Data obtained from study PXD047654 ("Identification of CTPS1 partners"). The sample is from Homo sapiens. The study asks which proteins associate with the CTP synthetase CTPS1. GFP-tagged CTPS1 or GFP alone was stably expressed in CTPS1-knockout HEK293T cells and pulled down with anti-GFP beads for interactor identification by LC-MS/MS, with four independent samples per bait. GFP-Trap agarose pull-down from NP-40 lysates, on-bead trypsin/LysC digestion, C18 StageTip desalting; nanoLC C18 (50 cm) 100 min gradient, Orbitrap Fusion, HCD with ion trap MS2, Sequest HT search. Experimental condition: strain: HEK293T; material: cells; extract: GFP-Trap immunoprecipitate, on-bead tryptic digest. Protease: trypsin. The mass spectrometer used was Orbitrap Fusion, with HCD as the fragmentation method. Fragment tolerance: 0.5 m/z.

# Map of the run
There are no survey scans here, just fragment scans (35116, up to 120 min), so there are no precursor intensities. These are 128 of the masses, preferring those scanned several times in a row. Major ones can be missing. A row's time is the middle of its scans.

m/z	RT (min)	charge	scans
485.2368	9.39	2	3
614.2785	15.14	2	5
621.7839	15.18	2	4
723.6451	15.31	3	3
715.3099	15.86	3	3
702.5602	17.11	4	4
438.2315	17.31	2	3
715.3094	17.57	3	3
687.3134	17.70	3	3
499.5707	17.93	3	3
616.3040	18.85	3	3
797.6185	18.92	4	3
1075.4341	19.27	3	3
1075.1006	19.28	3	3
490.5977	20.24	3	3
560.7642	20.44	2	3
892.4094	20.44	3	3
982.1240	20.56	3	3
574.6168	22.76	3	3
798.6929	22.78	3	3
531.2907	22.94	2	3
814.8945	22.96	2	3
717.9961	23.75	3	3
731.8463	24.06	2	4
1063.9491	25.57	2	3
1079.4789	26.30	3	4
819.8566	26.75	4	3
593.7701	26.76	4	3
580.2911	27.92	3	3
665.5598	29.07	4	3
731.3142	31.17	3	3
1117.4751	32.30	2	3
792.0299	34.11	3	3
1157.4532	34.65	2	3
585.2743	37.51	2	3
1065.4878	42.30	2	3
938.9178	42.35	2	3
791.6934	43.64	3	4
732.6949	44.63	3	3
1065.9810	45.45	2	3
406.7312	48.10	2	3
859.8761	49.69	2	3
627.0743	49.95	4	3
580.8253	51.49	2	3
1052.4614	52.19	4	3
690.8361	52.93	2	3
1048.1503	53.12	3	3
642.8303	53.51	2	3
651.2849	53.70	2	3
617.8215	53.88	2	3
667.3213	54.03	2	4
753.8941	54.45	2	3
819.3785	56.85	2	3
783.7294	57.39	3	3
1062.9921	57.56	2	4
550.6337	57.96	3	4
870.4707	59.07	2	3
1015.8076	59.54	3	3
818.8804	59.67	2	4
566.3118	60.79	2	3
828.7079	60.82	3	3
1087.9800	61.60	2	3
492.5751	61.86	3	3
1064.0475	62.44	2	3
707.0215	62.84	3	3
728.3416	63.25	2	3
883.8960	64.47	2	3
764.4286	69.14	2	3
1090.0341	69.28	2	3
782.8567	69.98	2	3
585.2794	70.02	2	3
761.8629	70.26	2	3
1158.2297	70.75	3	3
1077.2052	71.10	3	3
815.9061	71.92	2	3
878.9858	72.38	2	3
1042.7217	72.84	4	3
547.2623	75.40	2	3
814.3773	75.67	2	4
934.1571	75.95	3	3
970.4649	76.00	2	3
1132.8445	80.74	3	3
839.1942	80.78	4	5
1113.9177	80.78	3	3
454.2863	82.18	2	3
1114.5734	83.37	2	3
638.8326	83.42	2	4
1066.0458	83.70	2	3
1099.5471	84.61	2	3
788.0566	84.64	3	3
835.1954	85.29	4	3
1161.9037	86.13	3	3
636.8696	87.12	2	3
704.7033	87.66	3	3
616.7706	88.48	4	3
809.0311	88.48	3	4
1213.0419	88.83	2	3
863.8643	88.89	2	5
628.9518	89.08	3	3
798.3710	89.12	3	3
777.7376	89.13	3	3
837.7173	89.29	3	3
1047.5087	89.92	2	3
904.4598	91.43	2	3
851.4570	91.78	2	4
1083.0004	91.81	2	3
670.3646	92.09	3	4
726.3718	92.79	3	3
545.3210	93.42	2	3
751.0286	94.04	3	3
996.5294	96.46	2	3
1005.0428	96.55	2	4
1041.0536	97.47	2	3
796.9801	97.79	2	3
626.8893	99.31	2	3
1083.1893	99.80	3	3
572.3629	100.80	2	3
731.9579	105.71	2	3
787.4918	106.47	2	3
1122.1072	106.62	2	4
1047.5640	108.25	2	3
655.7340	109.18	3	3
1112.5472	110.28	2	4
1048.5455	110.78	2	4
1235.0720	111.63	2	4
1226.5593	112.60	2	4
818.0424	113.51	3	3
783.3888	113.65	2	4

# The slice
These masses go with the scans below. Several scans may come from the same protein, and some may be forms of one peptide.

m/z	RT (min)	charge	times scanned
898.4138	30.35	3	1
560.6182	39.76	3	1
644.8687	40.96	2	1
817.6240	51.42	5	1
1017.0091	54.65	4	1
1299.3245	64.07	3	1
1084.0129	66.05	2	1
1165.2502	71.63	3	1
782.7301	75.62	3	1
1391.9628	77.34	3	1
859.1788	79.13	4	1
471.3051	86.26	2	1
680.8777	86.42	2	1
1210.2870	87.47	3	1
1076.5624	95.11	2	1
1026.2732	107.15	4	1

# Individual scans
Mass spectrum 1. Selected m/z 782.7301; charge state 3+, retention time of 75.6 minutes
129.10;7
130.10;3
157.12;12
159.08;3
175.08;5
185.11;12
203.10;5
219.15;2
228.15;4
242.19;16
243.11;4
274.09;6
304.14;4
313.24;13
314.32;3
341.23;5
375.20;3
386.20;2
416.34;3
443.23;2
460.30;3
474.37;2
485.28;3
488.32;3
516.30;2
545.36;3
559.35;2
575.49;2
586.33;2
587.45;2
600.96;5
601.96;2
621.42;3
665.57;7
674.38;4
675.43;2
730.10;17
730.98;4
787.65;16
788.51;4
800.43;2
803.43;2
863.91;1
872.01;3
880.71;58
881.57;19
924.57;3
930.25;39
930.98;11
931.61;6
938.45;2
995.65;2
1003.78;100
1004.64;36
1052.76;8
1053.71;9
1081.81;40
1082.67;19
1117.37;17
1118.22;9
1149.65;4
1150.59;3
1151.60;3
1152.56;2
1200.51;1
Putative peptide: LAGVFVWDEERIQEEELQR [99%]
Source protein: StAR-related lipid transfer protein 7, mitochondrial (STARD7, Q9NQZ5)
Marked peaks:
| m/z | ion |
|---|---|
| 175.08 | y1 +R |
| 416.34 | y3 +LQ |
| 545.36 | y4 +E |
| 674.38 | y5 +E |
| 803.43 | y6 +E |
| 600.96 | y9^2+ +RIQ |
| 665.57 | y10^2+ +E |
| 730.10 | y11^2+ +E |
| 787.65 | y12^2+ +D |
| 880.71 | y13^2+ +W |
| 930.25 | y14^2+ +V |
| 1003.78 | y15^2+ +F |
| 1081.81 | y17^2+ +GV |
| 1117.37 | y18^2+ +A |
| 185.11 | b2 +LA |
| 242.19 | b3 +G |
| 341.23 | b4 +V |
| 488.32 | b5 +F |
| 313.24 | a4 |
| 460.30 | a5 |
| 157.12 | a2 or y1-18 |
| 159.08 | immonium W |

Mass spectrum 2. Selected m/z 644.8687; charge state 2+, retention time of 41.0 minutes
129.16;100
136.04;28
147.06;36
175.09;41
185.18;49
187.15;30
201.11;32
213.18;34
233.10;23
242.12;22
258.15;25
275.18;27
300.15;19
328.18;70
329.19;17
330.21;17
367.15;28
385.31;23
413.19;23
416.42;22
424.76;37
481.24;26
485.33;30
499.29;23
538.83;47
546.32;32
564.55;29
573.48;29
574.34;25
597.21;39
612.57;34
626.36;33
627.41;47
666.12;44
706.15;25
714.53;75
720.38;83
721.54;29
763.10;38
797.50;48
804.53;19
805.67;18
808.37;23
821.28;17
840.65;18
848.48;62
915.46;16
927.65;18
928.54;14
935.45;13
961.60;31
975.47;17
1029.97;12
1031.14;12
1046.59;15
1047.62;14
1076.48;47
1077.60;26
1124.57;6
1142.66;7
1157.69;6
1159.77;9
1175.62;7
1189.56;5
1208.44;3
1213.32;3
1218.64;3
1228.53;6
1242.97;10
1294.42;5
Putative peptide: VLDLQQIKGM(+15.99)K [99%]
Source protein: 26S proteasome non-ATPase regulatory subunit 13 (PSMD13, Q9UNM6)
Marked peaks:
| m/z | ion |
|---|---|
| 147.06 | y1 +K |
| 720.38 | y6 |
| 848.48 | y7 +Q |
| 424.76 | y7^2+ |
| 961.60 | y8 +L |
| 481.24 | y8^2+ |
| 1076.48 | y9 +D |
| 538.83 | y9^2+ |
| 1189.56 | y10 +L |
| 213.18 | b2 +VL |
| 328.18 | b3 +D |
| 1142.66 | b10 |
| 129.16 | y1-18 |
| 1124.57 | b10-18 |
| 185.18 | a2 |
| 300.15 | a3 |
| 413.19 | a4 |
| 721.54 | y6 M+1 |
| 1077.60 | y9 M+1 |

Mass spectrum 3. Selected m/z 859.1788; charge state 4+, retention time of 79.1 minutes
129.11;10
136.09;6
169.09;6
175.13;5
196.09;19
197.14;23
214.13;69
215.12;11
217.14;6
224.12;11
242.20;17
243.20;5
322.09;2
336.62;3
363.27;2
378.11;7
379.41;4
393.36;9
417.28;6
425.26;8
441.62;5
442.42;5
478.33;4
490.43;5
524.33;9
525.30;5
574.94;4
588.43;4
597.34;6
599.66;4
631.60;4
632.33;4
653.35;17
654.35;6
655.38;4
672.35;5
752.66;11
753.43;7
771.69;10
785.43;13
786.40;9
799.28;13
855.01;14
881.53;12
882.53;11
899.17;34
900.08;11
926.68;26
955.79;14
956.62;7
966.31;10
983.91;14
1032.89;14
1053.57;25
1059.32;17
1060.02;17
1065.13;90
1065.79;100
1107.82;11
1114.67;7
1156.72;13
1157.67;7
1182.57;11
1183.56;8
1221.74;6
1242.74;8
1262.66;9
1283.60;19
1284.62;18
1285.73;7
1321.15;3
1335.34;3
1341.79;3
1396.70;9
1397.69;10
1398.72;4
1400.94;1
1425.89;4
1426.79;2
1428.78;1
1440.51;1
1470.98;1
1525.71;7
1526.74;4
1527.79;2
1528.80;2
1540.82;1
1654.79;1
Putative peptide: QIPFGDVRLPPPADYNKEITEGDEVEVYSR [99%]
Source protein: RNA-binding protein FXR2 (FXR2, P51116)
Marked peaks:
| m/z | ion |
|---|---|
| 175.13 | y1 +R |
| 425.26 | y3 +YS |
| 524.33 | y4 +V |
| 653.35 | y5 +E |
| 881.53 | y7 +EV |
| 1053.57 | y9 +GD |
| 1182.57 | y10 +E |
| 1283.60 | y11 +T |
| 1396.70 | y12 +I |
| 1525.71 | y13 +E |
| 966.31 | y16^2+ +YNK |
| 1059.32 | y18^2+ +AD |
| 1107.82 | y19^2+ +P |
| 983.91 | y26^3+ |
| 1032.89 | y27^3+ +F |
| 1065.13 | y28^3+ +P |
| 242.20 | b2 +QI |
| 752.66 | b14^2+ |
| 1341.79 | b24^2+ |
| 224.12 | b2-18 |
| 214.13 | a2 |
| 855.01 | precursor-18^4+ |
| 136.09 | immonium Y |
| 654.35 | y5 M+1 |
| 1183.56 | y10 M+1 |
| 1284.62 | y11 M+1 |
| 1526.74 | y13 M+1 |

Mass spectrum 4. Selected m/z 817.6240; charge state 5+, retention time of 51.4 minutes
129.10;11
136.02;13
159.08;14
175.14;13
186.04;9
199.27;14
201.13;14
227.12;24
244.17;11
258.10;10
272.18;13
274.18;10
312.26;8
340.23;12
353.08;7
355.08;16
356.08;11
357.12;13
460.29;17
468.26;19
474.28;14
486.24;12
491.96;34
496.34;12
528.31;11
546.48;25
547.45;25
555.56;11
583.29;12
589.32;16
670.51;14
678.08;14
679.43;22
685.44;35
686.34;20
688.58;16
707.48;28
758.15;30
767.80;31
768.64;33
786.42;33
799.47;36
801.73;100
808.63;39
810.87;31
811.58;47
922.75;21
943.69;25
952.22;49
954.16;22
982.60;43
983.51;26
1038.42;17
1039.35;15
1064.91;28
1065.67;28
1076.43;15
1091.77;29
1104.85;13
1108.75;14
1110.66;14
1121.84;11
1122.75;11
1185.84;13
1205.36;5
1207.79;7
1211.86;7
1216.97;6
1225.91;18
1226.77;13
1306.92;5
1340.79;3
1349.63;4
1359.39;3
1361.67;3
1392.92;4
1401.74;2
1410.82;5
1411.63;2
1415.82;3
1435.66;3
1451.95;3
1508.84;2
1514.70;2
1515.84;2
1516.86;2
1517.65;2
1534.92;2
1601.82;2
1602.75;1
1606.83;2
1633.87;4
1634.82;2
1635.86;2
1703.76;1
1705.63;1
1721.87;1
Putative peptide: SRTNM(+15.99)SSVKTPETVVPTAPELQISTSTDQPVTPKPTSR [99%]
Source protein: Mediator of DNA damage checkpoint protein 1 (MDC1, Q14676)
Marked peaks:
| m/z | ion |
|---|---|
| 175.14 | y1 +R |
| 460.29 | y4 +PTS |
| 685.44 | y6 +PK |
| 786.42 | y7 +T |
| 982.60 | y9 +PV |
| 491.96 | y9^2+ |
| 1110.66 | y10 +Q |
| 707.48 | y13^2+ +STD |
| 1514.70 | y14 +T |
| 758.15 | y14^2+ |
| 1601.82 | y15 +S |
| 801.73 | y15^2+ |
| 1091.77 | y20^2+ |
| 244.17 | b2 +SR |
| 1108.75 | b10 |
| 1435.66 | b13 +PET |
| 1534.92 | b14 +V |
| 767.80 | b14^2+ |
| 1633.87 | b15 +V |
| 952.22 | b18^2+ +PTA |
| 1064.91 | b20^2+ +PE |
| 1121.84 | b21^2+ +L |
| 1185.84 | b22^2+ +Q |
| 954.16 | b27^3+ |
| 1207.79 | y11-18 |
| 227.12 | b2-17 |
| 589.32 | b5-17 |
| 1225.91 | y11 or y23^2+ |
| 686.34 | y6 M+1 |
| 983.51 | y9 M+1 |
| 1515.84 | y14 M+1 |
| 1602.75 | y15 M+1 |
| 1634.82 | b15 M+1 |

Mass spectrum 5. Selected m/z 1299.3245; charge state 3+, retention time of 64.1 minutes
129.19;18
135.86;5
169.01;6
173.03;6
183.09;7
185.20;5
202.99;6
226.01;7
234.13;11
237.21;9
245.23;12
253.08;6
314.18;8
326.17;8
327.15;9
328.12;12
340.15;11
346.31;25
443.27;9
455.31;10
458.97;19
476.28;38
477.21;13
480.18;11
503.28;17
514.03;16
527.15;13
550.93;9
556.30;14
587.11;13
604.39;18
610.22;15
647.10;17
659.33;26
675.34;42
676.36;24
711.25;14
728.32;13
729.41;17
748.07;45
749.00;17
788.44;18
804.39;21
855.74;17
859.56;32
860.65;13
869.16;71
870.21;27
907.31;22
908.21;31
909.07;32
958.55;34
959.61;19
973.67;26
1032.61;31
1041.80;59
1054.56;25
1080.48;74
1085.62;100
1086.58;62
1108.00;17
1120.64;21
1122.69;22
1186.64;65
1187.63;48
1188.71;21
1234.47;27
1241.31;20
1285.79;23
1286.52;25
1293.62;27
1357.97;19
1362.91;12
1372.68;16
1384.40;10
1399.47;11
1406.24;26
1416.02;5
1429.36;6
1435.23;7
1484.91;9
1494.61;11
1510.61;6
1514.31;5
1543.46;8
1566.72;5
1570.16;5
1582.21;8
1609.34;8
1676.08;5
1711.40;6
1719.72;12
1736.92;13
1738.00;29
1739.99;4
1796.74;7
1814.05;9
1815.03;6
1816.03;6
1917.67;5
Putative peptide: SSVKTPKPVEPAASDLEPFTPTDQSVTPEAIAQGGQSK isolated at M+1 [55%]; else SSVKTPKPVEPAASDLEPFTPTDQ(+0.98)SVTPEAIAQGGQSK [30%]
Source protein: Mediator of DNA damage checkpoint protein 1 (MDC1, Q14676)
Marked peaks, assuming the first:
| m/z | ion |
|---|---|
| 234.13 | y2 +SK |
| 476.28 | y5 +GGQ |
| 604.39 | y6 +Q |
| 675.34 | y7 +A |
| 788.44 | y8 +I |
| 859.56 | y9 +A |
| 1085.62 | y11 +PE |
| 1186.64 | y12 +T |
| 1285.79 | y13 +V |
| 1372.68 | y14 +S |
| 1814.05 | y18 |
| 1080.48 | y21^2+ +PFT |
| 1241.31 | y36^3+ |
| 503.28 | b5 |
| 728.32 | b7 +PK |
| 647.10 | b13^2+ |
| 748.07 | b15^2+ +SD |
| 804.39 | b16^2+ +L |
| 1736.92 | b17 +E |
| 869.16 | b17^2+ |
| 1041.80 | b20^2+ +PFT |
| 1032.61 | b20-18^2+ |
| 1122.69 | a11 |
| 477.21 | y5 M+1 |
| 676.36 | y7 M+1 |
| 860.65 | y9 M+1 |
| 1086.58 | y11 M+1 |
| 1187.63 | y12 M+1 |
| 1815.03 | y18 M+1 |

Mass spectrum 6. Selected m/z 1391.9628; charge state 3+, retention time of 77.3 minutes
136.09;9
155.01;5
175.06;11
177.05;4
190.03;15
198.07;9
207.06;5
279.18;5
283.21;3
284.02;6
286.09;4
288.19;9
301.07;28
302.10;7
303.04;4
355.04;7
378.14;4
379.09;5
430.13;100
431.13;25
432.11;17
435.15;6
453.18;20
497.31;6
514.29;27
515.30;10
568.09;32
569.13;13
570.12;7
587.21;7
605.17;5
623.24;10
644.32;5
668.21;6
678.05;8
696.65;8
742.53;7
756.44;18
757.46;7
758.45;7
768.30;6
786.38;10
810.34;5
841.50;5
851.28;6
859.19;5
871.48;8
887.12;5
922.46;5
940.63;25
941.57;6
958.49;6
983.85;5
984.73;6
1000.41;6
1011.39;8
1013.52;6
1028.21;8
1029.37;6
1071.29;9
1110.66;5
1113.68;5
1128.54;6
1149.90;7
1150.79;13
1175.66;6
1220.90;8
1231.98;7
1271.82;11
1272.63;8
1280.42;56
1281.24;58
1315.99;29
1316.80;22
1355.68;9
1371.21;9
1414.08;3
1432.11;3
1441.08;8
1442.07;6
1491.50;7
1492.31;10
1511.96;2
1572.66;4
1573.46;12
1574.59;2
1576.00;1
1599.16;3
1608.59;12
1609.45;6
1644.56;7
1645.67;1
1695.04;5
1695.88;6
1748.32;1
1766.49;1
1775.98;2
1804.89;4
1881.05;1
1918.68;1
Putative peptide: SSYDLGYTAAYTSYAPYGTSSSPANN(+0.98)EPEKEDLEPEIR [65%]; else SSYDLGYTAAYTSYAPYGTSSSPAN(+0.98)NEPEKEDLEPEIR [15%]
Source protein: Homeobox protein DLX-2 (DLX2, Q07687), if the peptide is right
Marked peaks, assuming the first:
| m/z | ion |
|---|---|
| 288.19 | y2 +IR |
| 514.29 | y4 +PE |
| 756.44 | y6 +LE |
| 871.48 | y7 +D |
| 1000.41 | y8 +E |
| 1128.54 | y9 +K |
| 678.05 | y11^2+ +PE |
| 1071.29 | y19^2+ |
| 1150.79 | y21^2+ +GT |
| 1280.42 | y23^2+ +PY |
| 1315.99 | y24^2+ +A |
| 1441.08 | y26^2+ +SY |
| 1573.46 | y28^2+ +YT |
| 1608.59 | y29^2+ +A |
| 1695.04 | y31^2+ +TA |
| 1804.89 | y33^2+ +GY |
| 453.18 | b4 |
| 623.24 | b6 +LG |
| 786.38 | b7 +Y |
| 958.49 | b9 +TA |
| 497.31 | y4-17 |
| 1110.66 | y9-18 |
| 1271.82 | y23-18^2+ |
| 1432.11 | y26-18^2+ |
| 435.15 | b4-18 |
| 605.17 | b6-18 |
| 768.30 | b7-18 |
| 1011.39 | b10-18 |
| 175.06 | y1 or b2 |
| 136.09 | immonium Y |
| 515.30 | y4 M+1 |
| 757.46 | y6 M+1 |

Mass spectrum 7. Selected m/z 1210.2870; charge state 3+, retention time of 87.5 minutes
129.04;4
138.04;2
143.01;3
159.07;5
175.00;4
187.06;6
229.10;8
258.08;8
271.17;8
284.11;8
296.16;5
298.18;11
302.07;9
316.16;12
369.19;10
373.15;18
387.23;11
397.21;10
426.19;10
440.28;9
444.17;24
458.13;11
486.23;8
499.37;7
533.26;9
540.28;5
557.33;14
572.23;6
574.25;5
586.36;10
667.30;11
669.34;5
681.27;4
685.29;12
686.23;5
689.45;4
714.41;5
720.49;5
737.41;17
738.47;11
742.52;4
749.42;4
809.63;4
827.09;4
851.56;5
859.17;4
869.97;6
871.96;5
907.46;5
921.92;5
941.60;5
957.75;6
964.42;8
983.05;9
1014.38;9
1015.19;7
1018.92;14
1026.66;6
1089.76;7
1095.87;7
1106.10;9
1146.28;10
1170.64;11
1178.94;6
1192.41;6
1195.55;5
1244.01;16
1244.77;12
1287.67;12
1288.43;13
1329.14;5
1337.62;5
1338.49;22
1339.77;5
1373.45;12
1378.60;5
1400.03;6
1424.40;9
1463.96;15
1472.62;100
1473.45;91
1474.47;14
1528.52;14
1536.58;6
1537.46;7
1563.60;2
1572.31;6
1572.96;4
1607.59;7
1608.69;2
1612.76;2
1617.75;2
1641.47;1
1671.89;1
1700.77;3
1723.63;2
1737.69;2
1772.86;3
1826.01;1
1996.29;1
Putative peptide: unidentified

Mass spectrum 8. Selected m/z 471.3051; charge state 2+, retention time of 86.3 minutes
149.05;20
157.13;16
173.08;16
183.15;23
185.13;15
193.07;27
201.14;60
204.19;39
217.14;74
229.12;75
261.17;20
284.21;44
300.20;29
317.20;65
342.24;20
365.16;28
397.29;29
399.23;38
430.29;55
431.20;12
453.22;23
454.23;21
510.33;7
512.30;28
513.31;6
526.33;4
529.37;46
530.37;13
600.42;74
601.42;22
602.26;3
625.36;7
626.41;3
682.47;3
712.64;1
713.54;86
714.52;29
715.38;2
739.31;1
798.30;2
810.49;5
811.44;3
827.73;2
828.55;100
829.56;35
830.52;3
Putative peptide: IDLAVLLGK [99%]
Source protein: Ubiquitin-associated protein 2-like (UBAP2L, Q14157)
Marked peaks:
| m/z | ion |
|---|---|
| 204.19 | y2 +GK |
| 317.20 | y3 +L |
| 430.29 | y4 +L |
| 529.37 | y5 +V |
| 600.42 | y6 +A |
| 713.54 | y7 +L |
| 828.55 | y8 +D |
| 229.12 | b2 +ID |
| 342.24 | b3 +L |
| 512.30 | b5 +AV |
| 625.36 | b6 +L |
| 300.20 | y3-17 |
| 810.49 | y8-18 |
| 201.14 | a2 |
| 431.20 | y4 M+1 |
| 513.31 | b5 M+1 |
| 530.37 | y5 M+1 |
| 601.42 | y6 M+1 |
| 626.41 | b6 M+1 |
| 714.52 | y7 M+1 |
| 829.56 | y8 M+1 |

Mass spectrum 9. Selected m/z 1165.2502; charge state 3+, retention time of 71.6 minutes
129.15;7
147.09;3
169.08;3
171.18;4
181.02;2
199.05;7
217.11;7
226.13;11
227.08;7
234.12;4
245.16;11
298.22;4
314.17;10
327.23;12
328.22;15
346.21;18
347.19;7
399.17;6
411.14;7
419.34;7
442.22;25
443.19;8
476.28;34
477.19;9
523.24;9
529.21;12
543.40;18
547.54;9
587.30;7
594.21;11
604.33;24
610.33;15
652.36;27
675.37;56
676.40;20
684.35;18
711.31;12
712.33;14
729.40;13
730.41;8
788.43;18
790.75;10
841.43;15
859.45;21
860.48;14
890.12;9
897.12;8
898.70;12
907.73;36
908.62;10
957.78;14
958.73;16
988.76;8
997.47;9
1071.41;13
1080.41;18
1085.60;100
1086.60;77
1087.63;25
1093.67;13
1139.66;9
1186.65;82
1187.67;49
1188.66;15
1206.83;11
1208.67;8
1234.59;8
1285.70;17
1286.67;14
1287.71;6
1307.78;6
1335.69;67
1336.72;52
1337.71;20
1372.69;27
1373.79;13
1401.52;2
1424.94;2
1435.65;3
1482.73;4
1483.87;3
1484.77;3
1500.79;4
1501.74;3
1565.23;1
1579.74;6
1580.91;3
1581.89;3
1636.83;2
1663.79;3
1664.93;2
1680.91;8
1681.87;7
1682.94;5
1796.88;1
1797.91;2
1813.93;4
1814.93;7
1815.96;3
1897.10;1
Putative peptide: TPKPVEPAASDLEPFTPTDQSVTPEAIAQGGQSK [99%]
Source protein: Mediator of DNA damage checkpoint protein 1 (MDC1, Q14676)
Marked peaks:
| m/z | ion |
|---|---|
| 147.09 | y1 +K |
| 234.12 | y2 +S |
| 419.34 | y4 +GQ |
| 476.28 | y5 +G |
| 604.33 | y6 +Q |
| 675.37 | y7 +A |
| 788.43 | y8 +I |
| 859.45 | y9 +A |
| 1085.60 | y11 +PE |
| 543.40 | y11^2+ |
| 1186.65 | y12 +T |
| 1285.70 | y13 +V |
| 1372.69 | y14 +S |
| 1500.79 | y15 +Q |
| 1813.93 | y18 +PTD |
| 907.73 | y18^2+ |
| 1080.41 | y21^2+ +PFT |
| 199.05 | b2 +TP |
| 327.23 | b3 +K |
| 523.24 | b5 +PV |
| 652.36 | b6 +E |
| 1093.67 | b11 |
| 547.54 | b11^2+ |
| 1335.69 | b13 +LE |
| 1579.74 | b15 +PF |
| 790.75 | b15^2+ |
| 1680.91 | b16 +T |
| 997.47 | b19^2+ +PTD |
| 129.15 | y1-18 |
| 217.11 | y2-17 |
| 587.30 | y6-17 |
| 1482.73 | y15-18 |
| 898.70 | y18-18^2+ |
| 181.02 | b2-18 |
| 1663.79 | b16-17 |
| 171.18 | a2 |
| 1307.78 | a13 |
| 841.43 | y9-18 or b16^2+ |
| 477.19 | y5 M+1 |
| 676.40 | y7 M+1 |
| 860.48 | y9 M+1 |
| 1086.60 | y11 M+1 |
| 1187.67 | y12 M+1 |
| 1286.67 | y13 M+1 |
| 1336.72 | b13 M+1 |
| 1373.79 | y14 M+1 |
| 1483.87 | y15-18 M+1 |
| 1501.74 | y15 M+1 |
| 1580.91 | b15 M+1 |
| 1664.93 | b16-17 M+1 |
| 1681.87 | b16 M+1 |

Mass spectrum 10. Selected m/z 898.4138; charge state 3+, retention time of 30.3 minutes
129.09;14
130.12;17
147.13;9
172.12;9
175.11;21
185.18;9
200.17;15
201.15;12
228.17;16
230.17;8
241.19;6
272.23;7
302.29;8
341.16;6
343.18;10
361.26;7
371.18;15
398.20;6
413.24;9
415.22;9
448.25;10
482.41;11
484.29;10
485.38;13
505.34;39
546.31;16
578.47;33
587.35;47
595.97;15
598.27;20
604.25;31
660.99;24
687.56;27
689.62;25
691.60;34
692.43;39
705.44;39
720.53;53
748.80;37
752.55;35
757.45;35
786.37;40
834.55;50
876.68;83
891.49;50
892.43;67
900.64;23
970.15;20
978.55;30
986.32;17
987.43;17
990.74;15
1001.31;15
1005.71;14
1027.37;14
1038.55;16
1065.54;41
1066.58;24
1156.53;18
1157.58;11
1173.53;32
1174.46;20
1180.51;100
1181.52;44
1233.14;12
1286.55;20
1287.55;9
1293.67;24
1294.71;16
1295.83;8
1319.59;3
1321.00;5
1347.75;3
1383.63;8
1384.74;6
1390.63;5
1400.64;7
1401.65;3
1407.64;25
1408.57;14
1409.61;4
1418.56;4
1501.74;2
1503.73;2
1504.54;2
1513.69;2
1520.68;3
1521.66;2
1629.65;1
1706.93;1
Putative peptide: QTSNRSEPSGEINIDSSGETVGSGER [99%]
Source protein: Condensin-2 complex subunit D3 (NCAPD3, P42695)
Marked peaks:
| m/z | ion |
|---|---|
| 175.11 | y1 +R |
| 361.26 | y3 +GE |
| 448.25 | y4 +S |
| 505.34 | y5 +G |
| 604.25 | y6 +V |
| 705.44 | y7 +T |
| 834.55 | y8 +E |
| 891.49 | y9 +G |
| 978.55 | y10 +S |
| 1065.54 | y11 +S |
| 1180.51 | y12 +D |
| 1293.67 | y13 +I |
| 1407.64 | y14 +N |
| 1520.68 | y15 +I |
| 1706.93 | y17 +GE |
| 230.17 | b2 +QT |
| 587.35 | b5 +SNR |
| 987.43 | b9 |
| 1173.53 | b11 +GE |
| 1286.55 | b12 +I |
| 1400.64 | b13 +N |
| 1513.69 | b14 +I |
| 757.45 | b14^2+ |
| 343.18 | y3-18 |
| 1390.63 | y14-17 |
| 413.24 | b4-18 |
| 786.37 | b7-17 |
| 1156.53 | b11-17 |
| 1383.63 | b13-17 |
| 892.43 | precursor-18^3+ |
| 1066.58 | y11 M+1 |
| 1157.58 | b11-17 M+1 |
| 1174.46 | b11 M+1 |
| 1181.52 | y12 M+1 |
| 1287.55 | b12 M+1 |
| 1294.71 | y13 M+1 |
| 1384.74 | b13-17 M+1 |
| 1401.65 | b13 M+1 |
| 1408.57 | y14 M+1 |
| 1521.66 | y15 M+1 |

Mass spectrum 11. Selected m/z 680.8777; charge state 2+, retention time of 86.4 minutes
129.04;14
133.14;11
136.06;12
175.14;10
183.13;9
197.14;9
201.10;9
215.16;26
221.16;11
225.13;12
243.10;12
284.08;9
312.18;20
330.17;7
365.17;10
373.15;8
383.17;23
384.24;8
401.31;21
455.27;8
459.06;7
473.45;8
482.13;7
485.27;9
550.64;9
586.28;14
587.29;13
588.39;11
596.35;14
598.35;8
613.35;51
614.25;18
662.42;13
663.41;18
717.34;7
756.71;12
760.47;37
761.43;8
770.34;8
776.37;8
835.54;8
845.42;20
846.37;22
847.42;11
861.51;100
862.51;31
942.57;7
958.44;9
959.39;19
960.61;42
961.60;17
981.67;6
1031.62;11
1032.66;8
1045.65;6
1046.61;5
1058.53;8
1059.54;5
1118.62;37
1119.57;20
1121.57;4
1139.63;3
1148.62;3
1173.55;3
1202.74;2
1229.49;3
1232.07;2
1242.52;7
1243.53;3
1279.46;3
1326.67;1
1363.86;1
Putative peptide: ELSAVTFPDIIR [99%]
Source protein: Signal transducer and activator of transcription 1-alpha/beta (STAT1, P42224)
Marked peaks:
| m/z | ion |
|---|---|
| 175.14 | y1 +R |
| 613.35 | y5 |
| 760.47 | y6 +F |
| 861.51 | y7 +T |
| 960.61 | y8 +V |
| 1031.62 | y9 +A |
| 1118.62 | y10 +S |
| 243.10 | b2 +EL |
| 330.17 | b3 +S |
| 845.42 | b8 |
| 596.35 | y5-17 |
| 225.13 | b2-18 |
| 312.18 | b3-18 |
| 383.17 | b4-18 |
| 215.16 | a2 |
| 373.15 | a4 |
| 1045.65 | a10 |
| 401.31 | y3 or b4 |
| 614.25 | y5 M+1 |
| 761.43 | y6 M+1 |
| 862.51 | y7 M+1 |
| 961.60 | y8 M+1 |
| 1032.66 | y9 M+1 |
| 1119.57 | y10 M+1 |

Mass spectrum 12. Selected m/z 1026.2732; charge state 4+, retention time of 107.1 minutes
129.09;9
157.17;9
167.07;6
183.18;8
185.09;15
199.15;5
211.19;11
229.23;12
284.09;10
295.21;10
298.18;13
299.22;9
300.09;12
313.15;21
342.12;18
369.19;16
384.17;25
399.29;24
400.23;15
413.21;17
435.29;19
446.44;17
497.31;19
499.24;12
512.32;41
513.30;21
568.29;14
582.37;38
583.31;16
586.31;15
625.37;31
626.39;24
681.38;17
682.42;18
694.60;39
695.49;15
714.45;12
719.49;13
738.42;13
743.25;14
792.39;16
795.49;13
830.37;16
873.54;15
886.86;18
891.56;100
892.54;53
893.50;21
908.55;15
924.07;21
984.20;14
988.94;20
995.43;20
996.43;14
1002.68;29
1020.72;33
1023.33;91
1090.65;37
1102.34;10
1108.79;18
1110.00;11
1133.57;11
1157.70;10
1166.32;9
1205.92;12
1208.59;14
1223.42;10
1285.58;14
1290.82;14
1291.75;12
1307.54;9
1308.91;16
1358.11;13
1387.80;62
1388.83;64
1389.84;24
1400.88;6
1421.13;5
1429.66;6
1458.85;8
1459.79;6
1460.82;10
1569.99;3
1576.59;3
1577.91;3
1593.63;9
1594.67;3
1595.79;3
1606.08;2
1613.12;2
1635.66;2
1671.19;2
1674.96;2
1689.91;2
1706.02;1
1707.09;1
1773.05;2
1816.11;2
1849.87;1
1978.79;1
Putative peptide: IDLAVLLGKTPSTM(+15.99)ENDSSNLDPSQAPSLAQPLVFSNSK isolated at M+1 [65%]; else IDLAVLLGKTPSTM(+15.99)EN(+0.98)DSSNLDPSQAPSLAQPLVFSNSK [15%]; else IDLAVLLGKTPSTM(+15.99)ENDSSNLDPSQ(+0.98)APSLAQPLVFSNSK [5%]
Source protein: Ubiquitin-associated protein 2-like (UBAP2L, Q14157)
Marked peaks, assuming the first:
| m/z | ion |
|---|---|
| 435.29 | y4 |
| 582.37 | y5 +F |
| 681.38 | y6 +V |
| 891.56 | y8 +PL |
| 446.44 | y8^2+ |
| 1090.65 | y10 +AQ |
| 1290.82 | y12 +SL |
| 1387.80 | y13 +P |
| 694.60 | y13^2+ |
| 1458.85 | y14 +A |
| 229.23 | b2 +ID |
| 342.12 | b3 +L |
| 413.21 | b4 +A |
| 512.32 | b5 +V |
| 625.37 | b6 +L |
| 738.42 | b7 +L |
| 795.49 | b8 +G |
| 995.43 | b19^2+ |
| 1108.79 | b21^2+ +NL |
| 1166.32 | b22^2+ +D |
| 1358.11 | b26^2+ |
| 129.09 | y1-18 |
| 873.54 | y8-18 |
| 1569.99 | y15-17 |
| 211.19 | b2-18 |
| 583.31 | y5 M+1 |
| 892.54 | y8 M+1 |
| 1291.75 | y12 M+1 |
| 1459.79 | y14 M+1 |

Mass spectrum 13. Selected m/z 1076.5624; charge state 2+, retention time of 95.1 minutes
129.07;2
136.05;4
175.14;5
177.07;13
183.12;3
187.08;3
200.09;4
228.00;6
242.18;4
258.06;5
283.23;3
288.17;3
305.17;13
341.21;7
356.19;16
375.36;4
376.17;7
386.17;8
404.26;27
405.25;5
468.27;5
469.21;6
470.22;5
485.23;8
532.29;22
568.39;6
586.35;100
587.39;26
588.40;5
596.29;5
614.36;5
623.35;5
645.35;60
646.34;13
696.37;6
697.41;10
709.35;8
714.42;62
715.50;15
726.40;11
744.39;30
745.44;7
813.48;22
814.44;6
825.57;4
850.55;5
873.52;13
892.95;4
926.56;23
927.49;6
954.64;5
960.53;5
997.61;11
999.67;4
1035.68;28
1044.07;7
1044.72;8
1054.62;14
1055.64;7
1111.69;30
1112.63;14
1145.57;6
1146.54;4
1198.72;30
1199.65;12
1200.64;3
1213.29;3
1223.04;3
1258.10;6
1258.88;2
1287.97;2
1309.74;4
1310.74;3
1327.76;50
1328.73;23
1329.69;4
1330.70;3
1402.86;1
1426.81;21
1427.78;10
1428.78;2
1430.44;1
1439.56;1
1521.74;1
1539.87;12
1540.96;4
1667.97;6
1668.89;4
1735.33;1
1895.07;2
Putative peptide: WAQLSEVLSWQFSSVTKR [98%]
Source protein: Signal transducer and activator of transcription 1-alpha/beta (STAT1, P42224)
Marked peaks:
| m/z | ion |
|---|---|
| 175.14 | y1 +R |
| 404.26 | y3 +TK |
| 1895.07 | y16 |
| 258.06 | b2 +WA |
| 386.17 | b3 +Q |
| 586.35 | b5 +LS |
| 485.23 | y4-18 |
| 568.39 | b5-18 |
| 697.41 | b6-18 |
| 997.61 | b9-17 |
| 405.25 | y3 M+1 |
| 587.39 | b5 M+1 |

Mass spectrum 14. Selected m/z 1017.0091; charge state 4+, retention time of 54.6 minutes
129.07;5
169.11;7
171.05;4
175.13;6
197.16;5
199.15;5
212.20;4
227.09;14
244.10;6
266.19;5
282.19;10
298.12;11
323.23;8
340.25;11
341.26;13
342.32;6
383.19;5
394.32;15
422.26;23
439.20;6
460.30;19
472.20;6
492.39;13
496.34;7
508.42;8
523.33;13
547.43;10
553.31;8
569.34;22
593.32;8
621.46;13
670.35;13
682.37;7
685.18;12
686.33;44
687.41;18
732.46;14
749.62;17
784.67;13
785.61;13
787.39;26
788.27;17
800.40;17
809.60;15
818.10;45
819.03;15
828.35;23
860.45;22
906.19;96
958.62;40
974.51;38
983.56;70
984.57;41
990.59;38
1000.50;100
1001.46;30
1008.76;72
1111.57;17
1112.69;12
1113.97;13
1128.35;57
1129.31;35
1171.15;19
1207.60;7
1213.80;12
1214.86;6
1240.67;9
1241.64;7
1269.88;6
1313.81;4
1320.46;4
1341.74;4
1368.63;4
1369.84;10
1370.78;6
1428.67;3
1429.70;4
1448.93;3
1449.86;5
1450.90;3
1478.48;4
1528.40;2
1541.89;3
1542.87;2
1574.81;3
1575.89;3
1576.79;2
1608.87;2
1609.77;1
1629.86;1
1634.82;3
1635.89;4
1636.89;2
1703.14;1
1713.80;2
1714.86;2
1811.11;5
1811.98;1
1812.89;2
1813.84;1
Putative peptide: SRTNM(+15.99)SSVKNPESTVPIAPELPPSTSTEQPVTPEPTSR [90%]
Source protein: Mediator of DNA damage checkpoint protein 1 (MDC1, Q14676)
Marked peaks:
| m/z | ion |
|---|---|
| 175.13 | y1 +R |
| 460.30 | y4 +PTS |
| 686.33 | y6 +PE |
| 787.39 | y7 +T |
| 394.32 | y7^2+ |
| 983.56 | y9 +PV |
| 492.39 | y9^2+ |
| 1111.57 | y10 +Q |
| 1240.67 | y11 +E |
| 1341.74 | y12 +T |
| 1428.67 | y13 +S |
| 906.19 | y17^2+ |
| 1634.82 | b15 |
| 818.10 | b15^2+ |
| 958.62 | b18^2+ +PIA |
| 1128.35 | b21^2+ +PEL |
| 1541.89 | b29^2+ |
| 227.09 | b2-17 |
| 687.41 | y6 M+1 |
| 788.27 | y7 M+1 |
| 984.57 | y9 M+1 |
| 1112.69 | y10 M+1 |
| 1241.64 | y11 M+1 |
| 1429.70 | y13 M+1 |

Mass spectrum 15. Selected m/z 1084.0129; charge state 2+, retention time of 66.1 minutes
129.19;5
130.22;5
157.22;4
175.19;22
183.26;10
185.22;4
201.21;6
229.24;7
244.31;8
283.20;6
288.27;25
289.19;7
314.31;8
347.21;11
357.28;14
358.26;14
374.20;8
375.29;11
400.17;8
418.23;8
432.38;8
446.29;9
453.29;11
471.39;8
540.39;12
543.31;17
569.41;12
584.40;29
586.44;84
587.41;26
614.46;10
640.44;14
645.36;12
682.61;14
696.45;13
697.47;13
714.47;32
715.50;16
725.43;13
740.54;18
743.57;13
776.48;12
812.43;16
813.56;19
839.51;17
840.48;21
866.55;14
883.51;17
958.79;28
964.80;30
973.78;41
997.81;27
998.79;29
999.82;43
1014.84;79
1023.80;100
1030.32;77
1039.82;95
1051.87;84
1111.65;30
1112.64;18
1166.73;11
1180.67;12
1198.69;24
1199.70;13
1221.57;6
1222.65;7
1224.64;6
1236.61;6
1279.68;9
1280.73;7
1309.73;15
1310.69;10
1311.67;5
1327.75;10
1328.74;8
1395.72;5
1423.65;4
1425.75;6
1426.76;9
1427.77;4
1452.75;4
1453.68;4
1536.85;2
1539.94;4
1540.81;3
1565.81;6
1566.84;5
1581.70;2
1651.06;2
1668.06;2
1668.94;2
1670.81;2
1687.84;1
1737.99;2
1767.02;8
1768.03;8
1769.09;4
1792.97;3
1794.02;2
Putative peptide: ENRPDARSAMNKHNNEAGR [90%]
Source protein: Proto-oncogene Wnt-3 (WNT3, P56703)
Marked peaks:
| m/z | ion |
|---|---|
| 175.19 | y1 +R |
| 432.38 | y4 +EAG |
| 1039.82 | y9 |
| 244.31 | b2 +EN |
| 400.17 | b3 +R |
| 839.51 | b7 |
| 997.81 | b9 +SA |
| 157.22 | y1-18 |
| 1111.65 | b10-17 |
| 584.40 | a5 |
| 1112.64 | b10-17 M+1 |

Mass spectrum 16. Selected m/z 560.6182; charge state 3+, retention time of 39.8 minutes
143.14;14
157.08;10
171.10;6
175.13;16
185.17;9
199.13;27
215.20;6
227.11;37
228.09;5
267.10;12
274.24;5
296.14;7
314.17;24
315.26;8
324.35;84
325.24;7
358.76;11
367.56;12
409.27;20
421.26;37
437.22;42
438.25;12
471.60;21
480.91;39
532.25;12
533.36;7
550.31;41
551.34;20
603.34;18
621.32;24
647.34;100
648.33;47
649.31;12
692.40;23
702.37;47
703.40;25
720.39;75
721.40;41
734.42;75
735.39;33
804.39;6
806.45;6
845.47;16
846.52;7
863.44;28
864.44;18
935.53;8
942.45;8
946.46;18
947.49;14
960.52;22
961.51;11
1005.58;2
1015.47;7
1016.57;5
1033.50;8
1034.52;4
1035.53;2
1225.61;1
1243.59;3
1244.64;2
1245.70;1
Putative peptide: AVEHPSVPESPEFVR [99%]
Source protein: StAR-related lipid transfer protein 7, mitochondrial (STARD7, Q9NQZ5)
Marked peaks:
| m/z | ion |
|---|---|
| 175.13 | y1 +R |
| 274.24 | y2 +V |
| 421.26 | y3 +F |
| 550.31 | y4 +E |
| 647.34 | y5 +P |
| 324.35 | y5^2+ |
| 734.42 | y6 +S |
| 863.44 | y7 +E |
| 960.52 | y8 +P |
| 480.91 | y8^2+ |
| 1243.59 | y11 +PSV |
| 171.10 | b2 +AV |
| 437.22 | b4 +EH |
| 621.32 | b6 +PS |
| 720.39 | b7 +V |
| 946.46 | b9 +PE |
| 1033.50 | b10 +S |
| 157.08 | y1-18 |
| 532.25 | y4-18 |
| 845.47 | y7-18 |
| 942.45 | y8-18 |
| 1225.61 | y11-18 |
| 603.34 | b6-18 |
| 702.37 | b7-18 |
| 1015.47 | b10-18 |
| 143.14 | a2 |
| 409.27 | b8^2+ or a4 |
| 438.25 | b4 M+1 |
| 551.34 | y4 M+1 |
| 648.33 | y5 M+1 |
| 703.40 | b7-18 M+1 |
| 721.40 | b7 M+1 |
| 735.39 | y6 M+1 |
| 846.52 | y7-18 M+1 |
| 864.44 | y7 M+1 |
| 947.49 | b9 M+1 |
| 961.51 | y8 M+1 |
| 1016.57 | b10-18 M+1 |
| 1034.52 | b10 M+1 |
| 1244.64 | y11 M+1 |

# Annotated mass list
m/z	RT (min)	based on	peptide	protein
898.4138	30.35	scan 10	QTSNRSEPSGEINIDSSGETVGSGER	NCAPD3
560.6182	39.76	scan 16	AVEHPSVPESPEFVR	STARD7
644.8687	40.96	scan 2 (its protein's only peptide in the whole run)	VLDLQQIKGM(+15.99)K	PSMD13 (rests on one peptide)
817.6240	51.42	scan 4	SRTNM(+15.99)SSVKTPETVVPTAPELQISTSTDQPVTPKPTSR	MDC1
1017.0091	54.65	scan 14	SRTNM(+15.99)SSVKNPESTVPIAPELPPSTSTEQPVTPEPTSR	MDC1
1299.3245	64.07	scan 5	SSVKTPKPVEPAASDLEPFTPTDQSVTPEAIAQGGQSK isolated at M+1 (uncertain)	MDC1
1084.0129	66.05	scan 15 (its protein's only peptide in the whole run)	ENRPDARSAMNKHNNEAGR	WNT3 (rests on one peptide)
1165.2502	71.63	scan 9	TPKPVEPAASDLEPFTPTDQSVTPEAIAQGGQSK	MDC1
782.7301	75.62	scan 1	LAGVFVWDEERIQEEELQR	STARD7
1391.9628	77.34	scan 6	SSYDLGYTAAYTSYAPYGTSSSPANN(+0.98)EPEKEDLEPEIR (uncertain)	DLX2, if the peptide is right
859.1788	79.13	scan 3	QIPFGDVRLPPPADYNKEITEGDEVEVYSR	FXR2
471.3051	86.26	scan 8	IDLAVLLGK	UBAP2L
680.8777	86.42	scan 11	ELSAVTFPDIIR	STAT1
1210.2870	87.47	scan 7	unknown	-
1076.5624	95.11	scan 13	WAQLSEVLSWQFSSVTKR	STAT1
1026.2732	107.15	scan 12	IDLAVLLGKTPSTM(+15.99)ENDSSNLDPSQAPSLAQPLVFSNSK isolated at M+1 (modification uncertain)	UBAP2L

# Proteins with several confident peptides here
- Scans 1 and 16: 2 peptides of StAR-related lipid transfer protein 7, mitochondrial (STARD7, Q9NQZ5). These scans cover residues 79-97 and 249-263 of its 370 residues.
- Scans 4, 5, 9 and 14: 4 peptides of Mediator of DNA damage checkpoint protein 1 (MDC1, Q14676). These scans cover residues 1312-1349, 1353-1390 and 1645-1682 of its 2089 residues.
- Scans 8 and 12: 2 peptides of Ubiquitin-associated protein 2-like (UBAP2L, Q14157). These scans cover residues 282-320 of its 1087 residues.
- Scans 11 and 13: 2 peptides of Signal transducer and activator of transcription 1-alpha/beta (STAT1, P42224). These scans cover residues 495-512 and 638-649 of its 750 residues.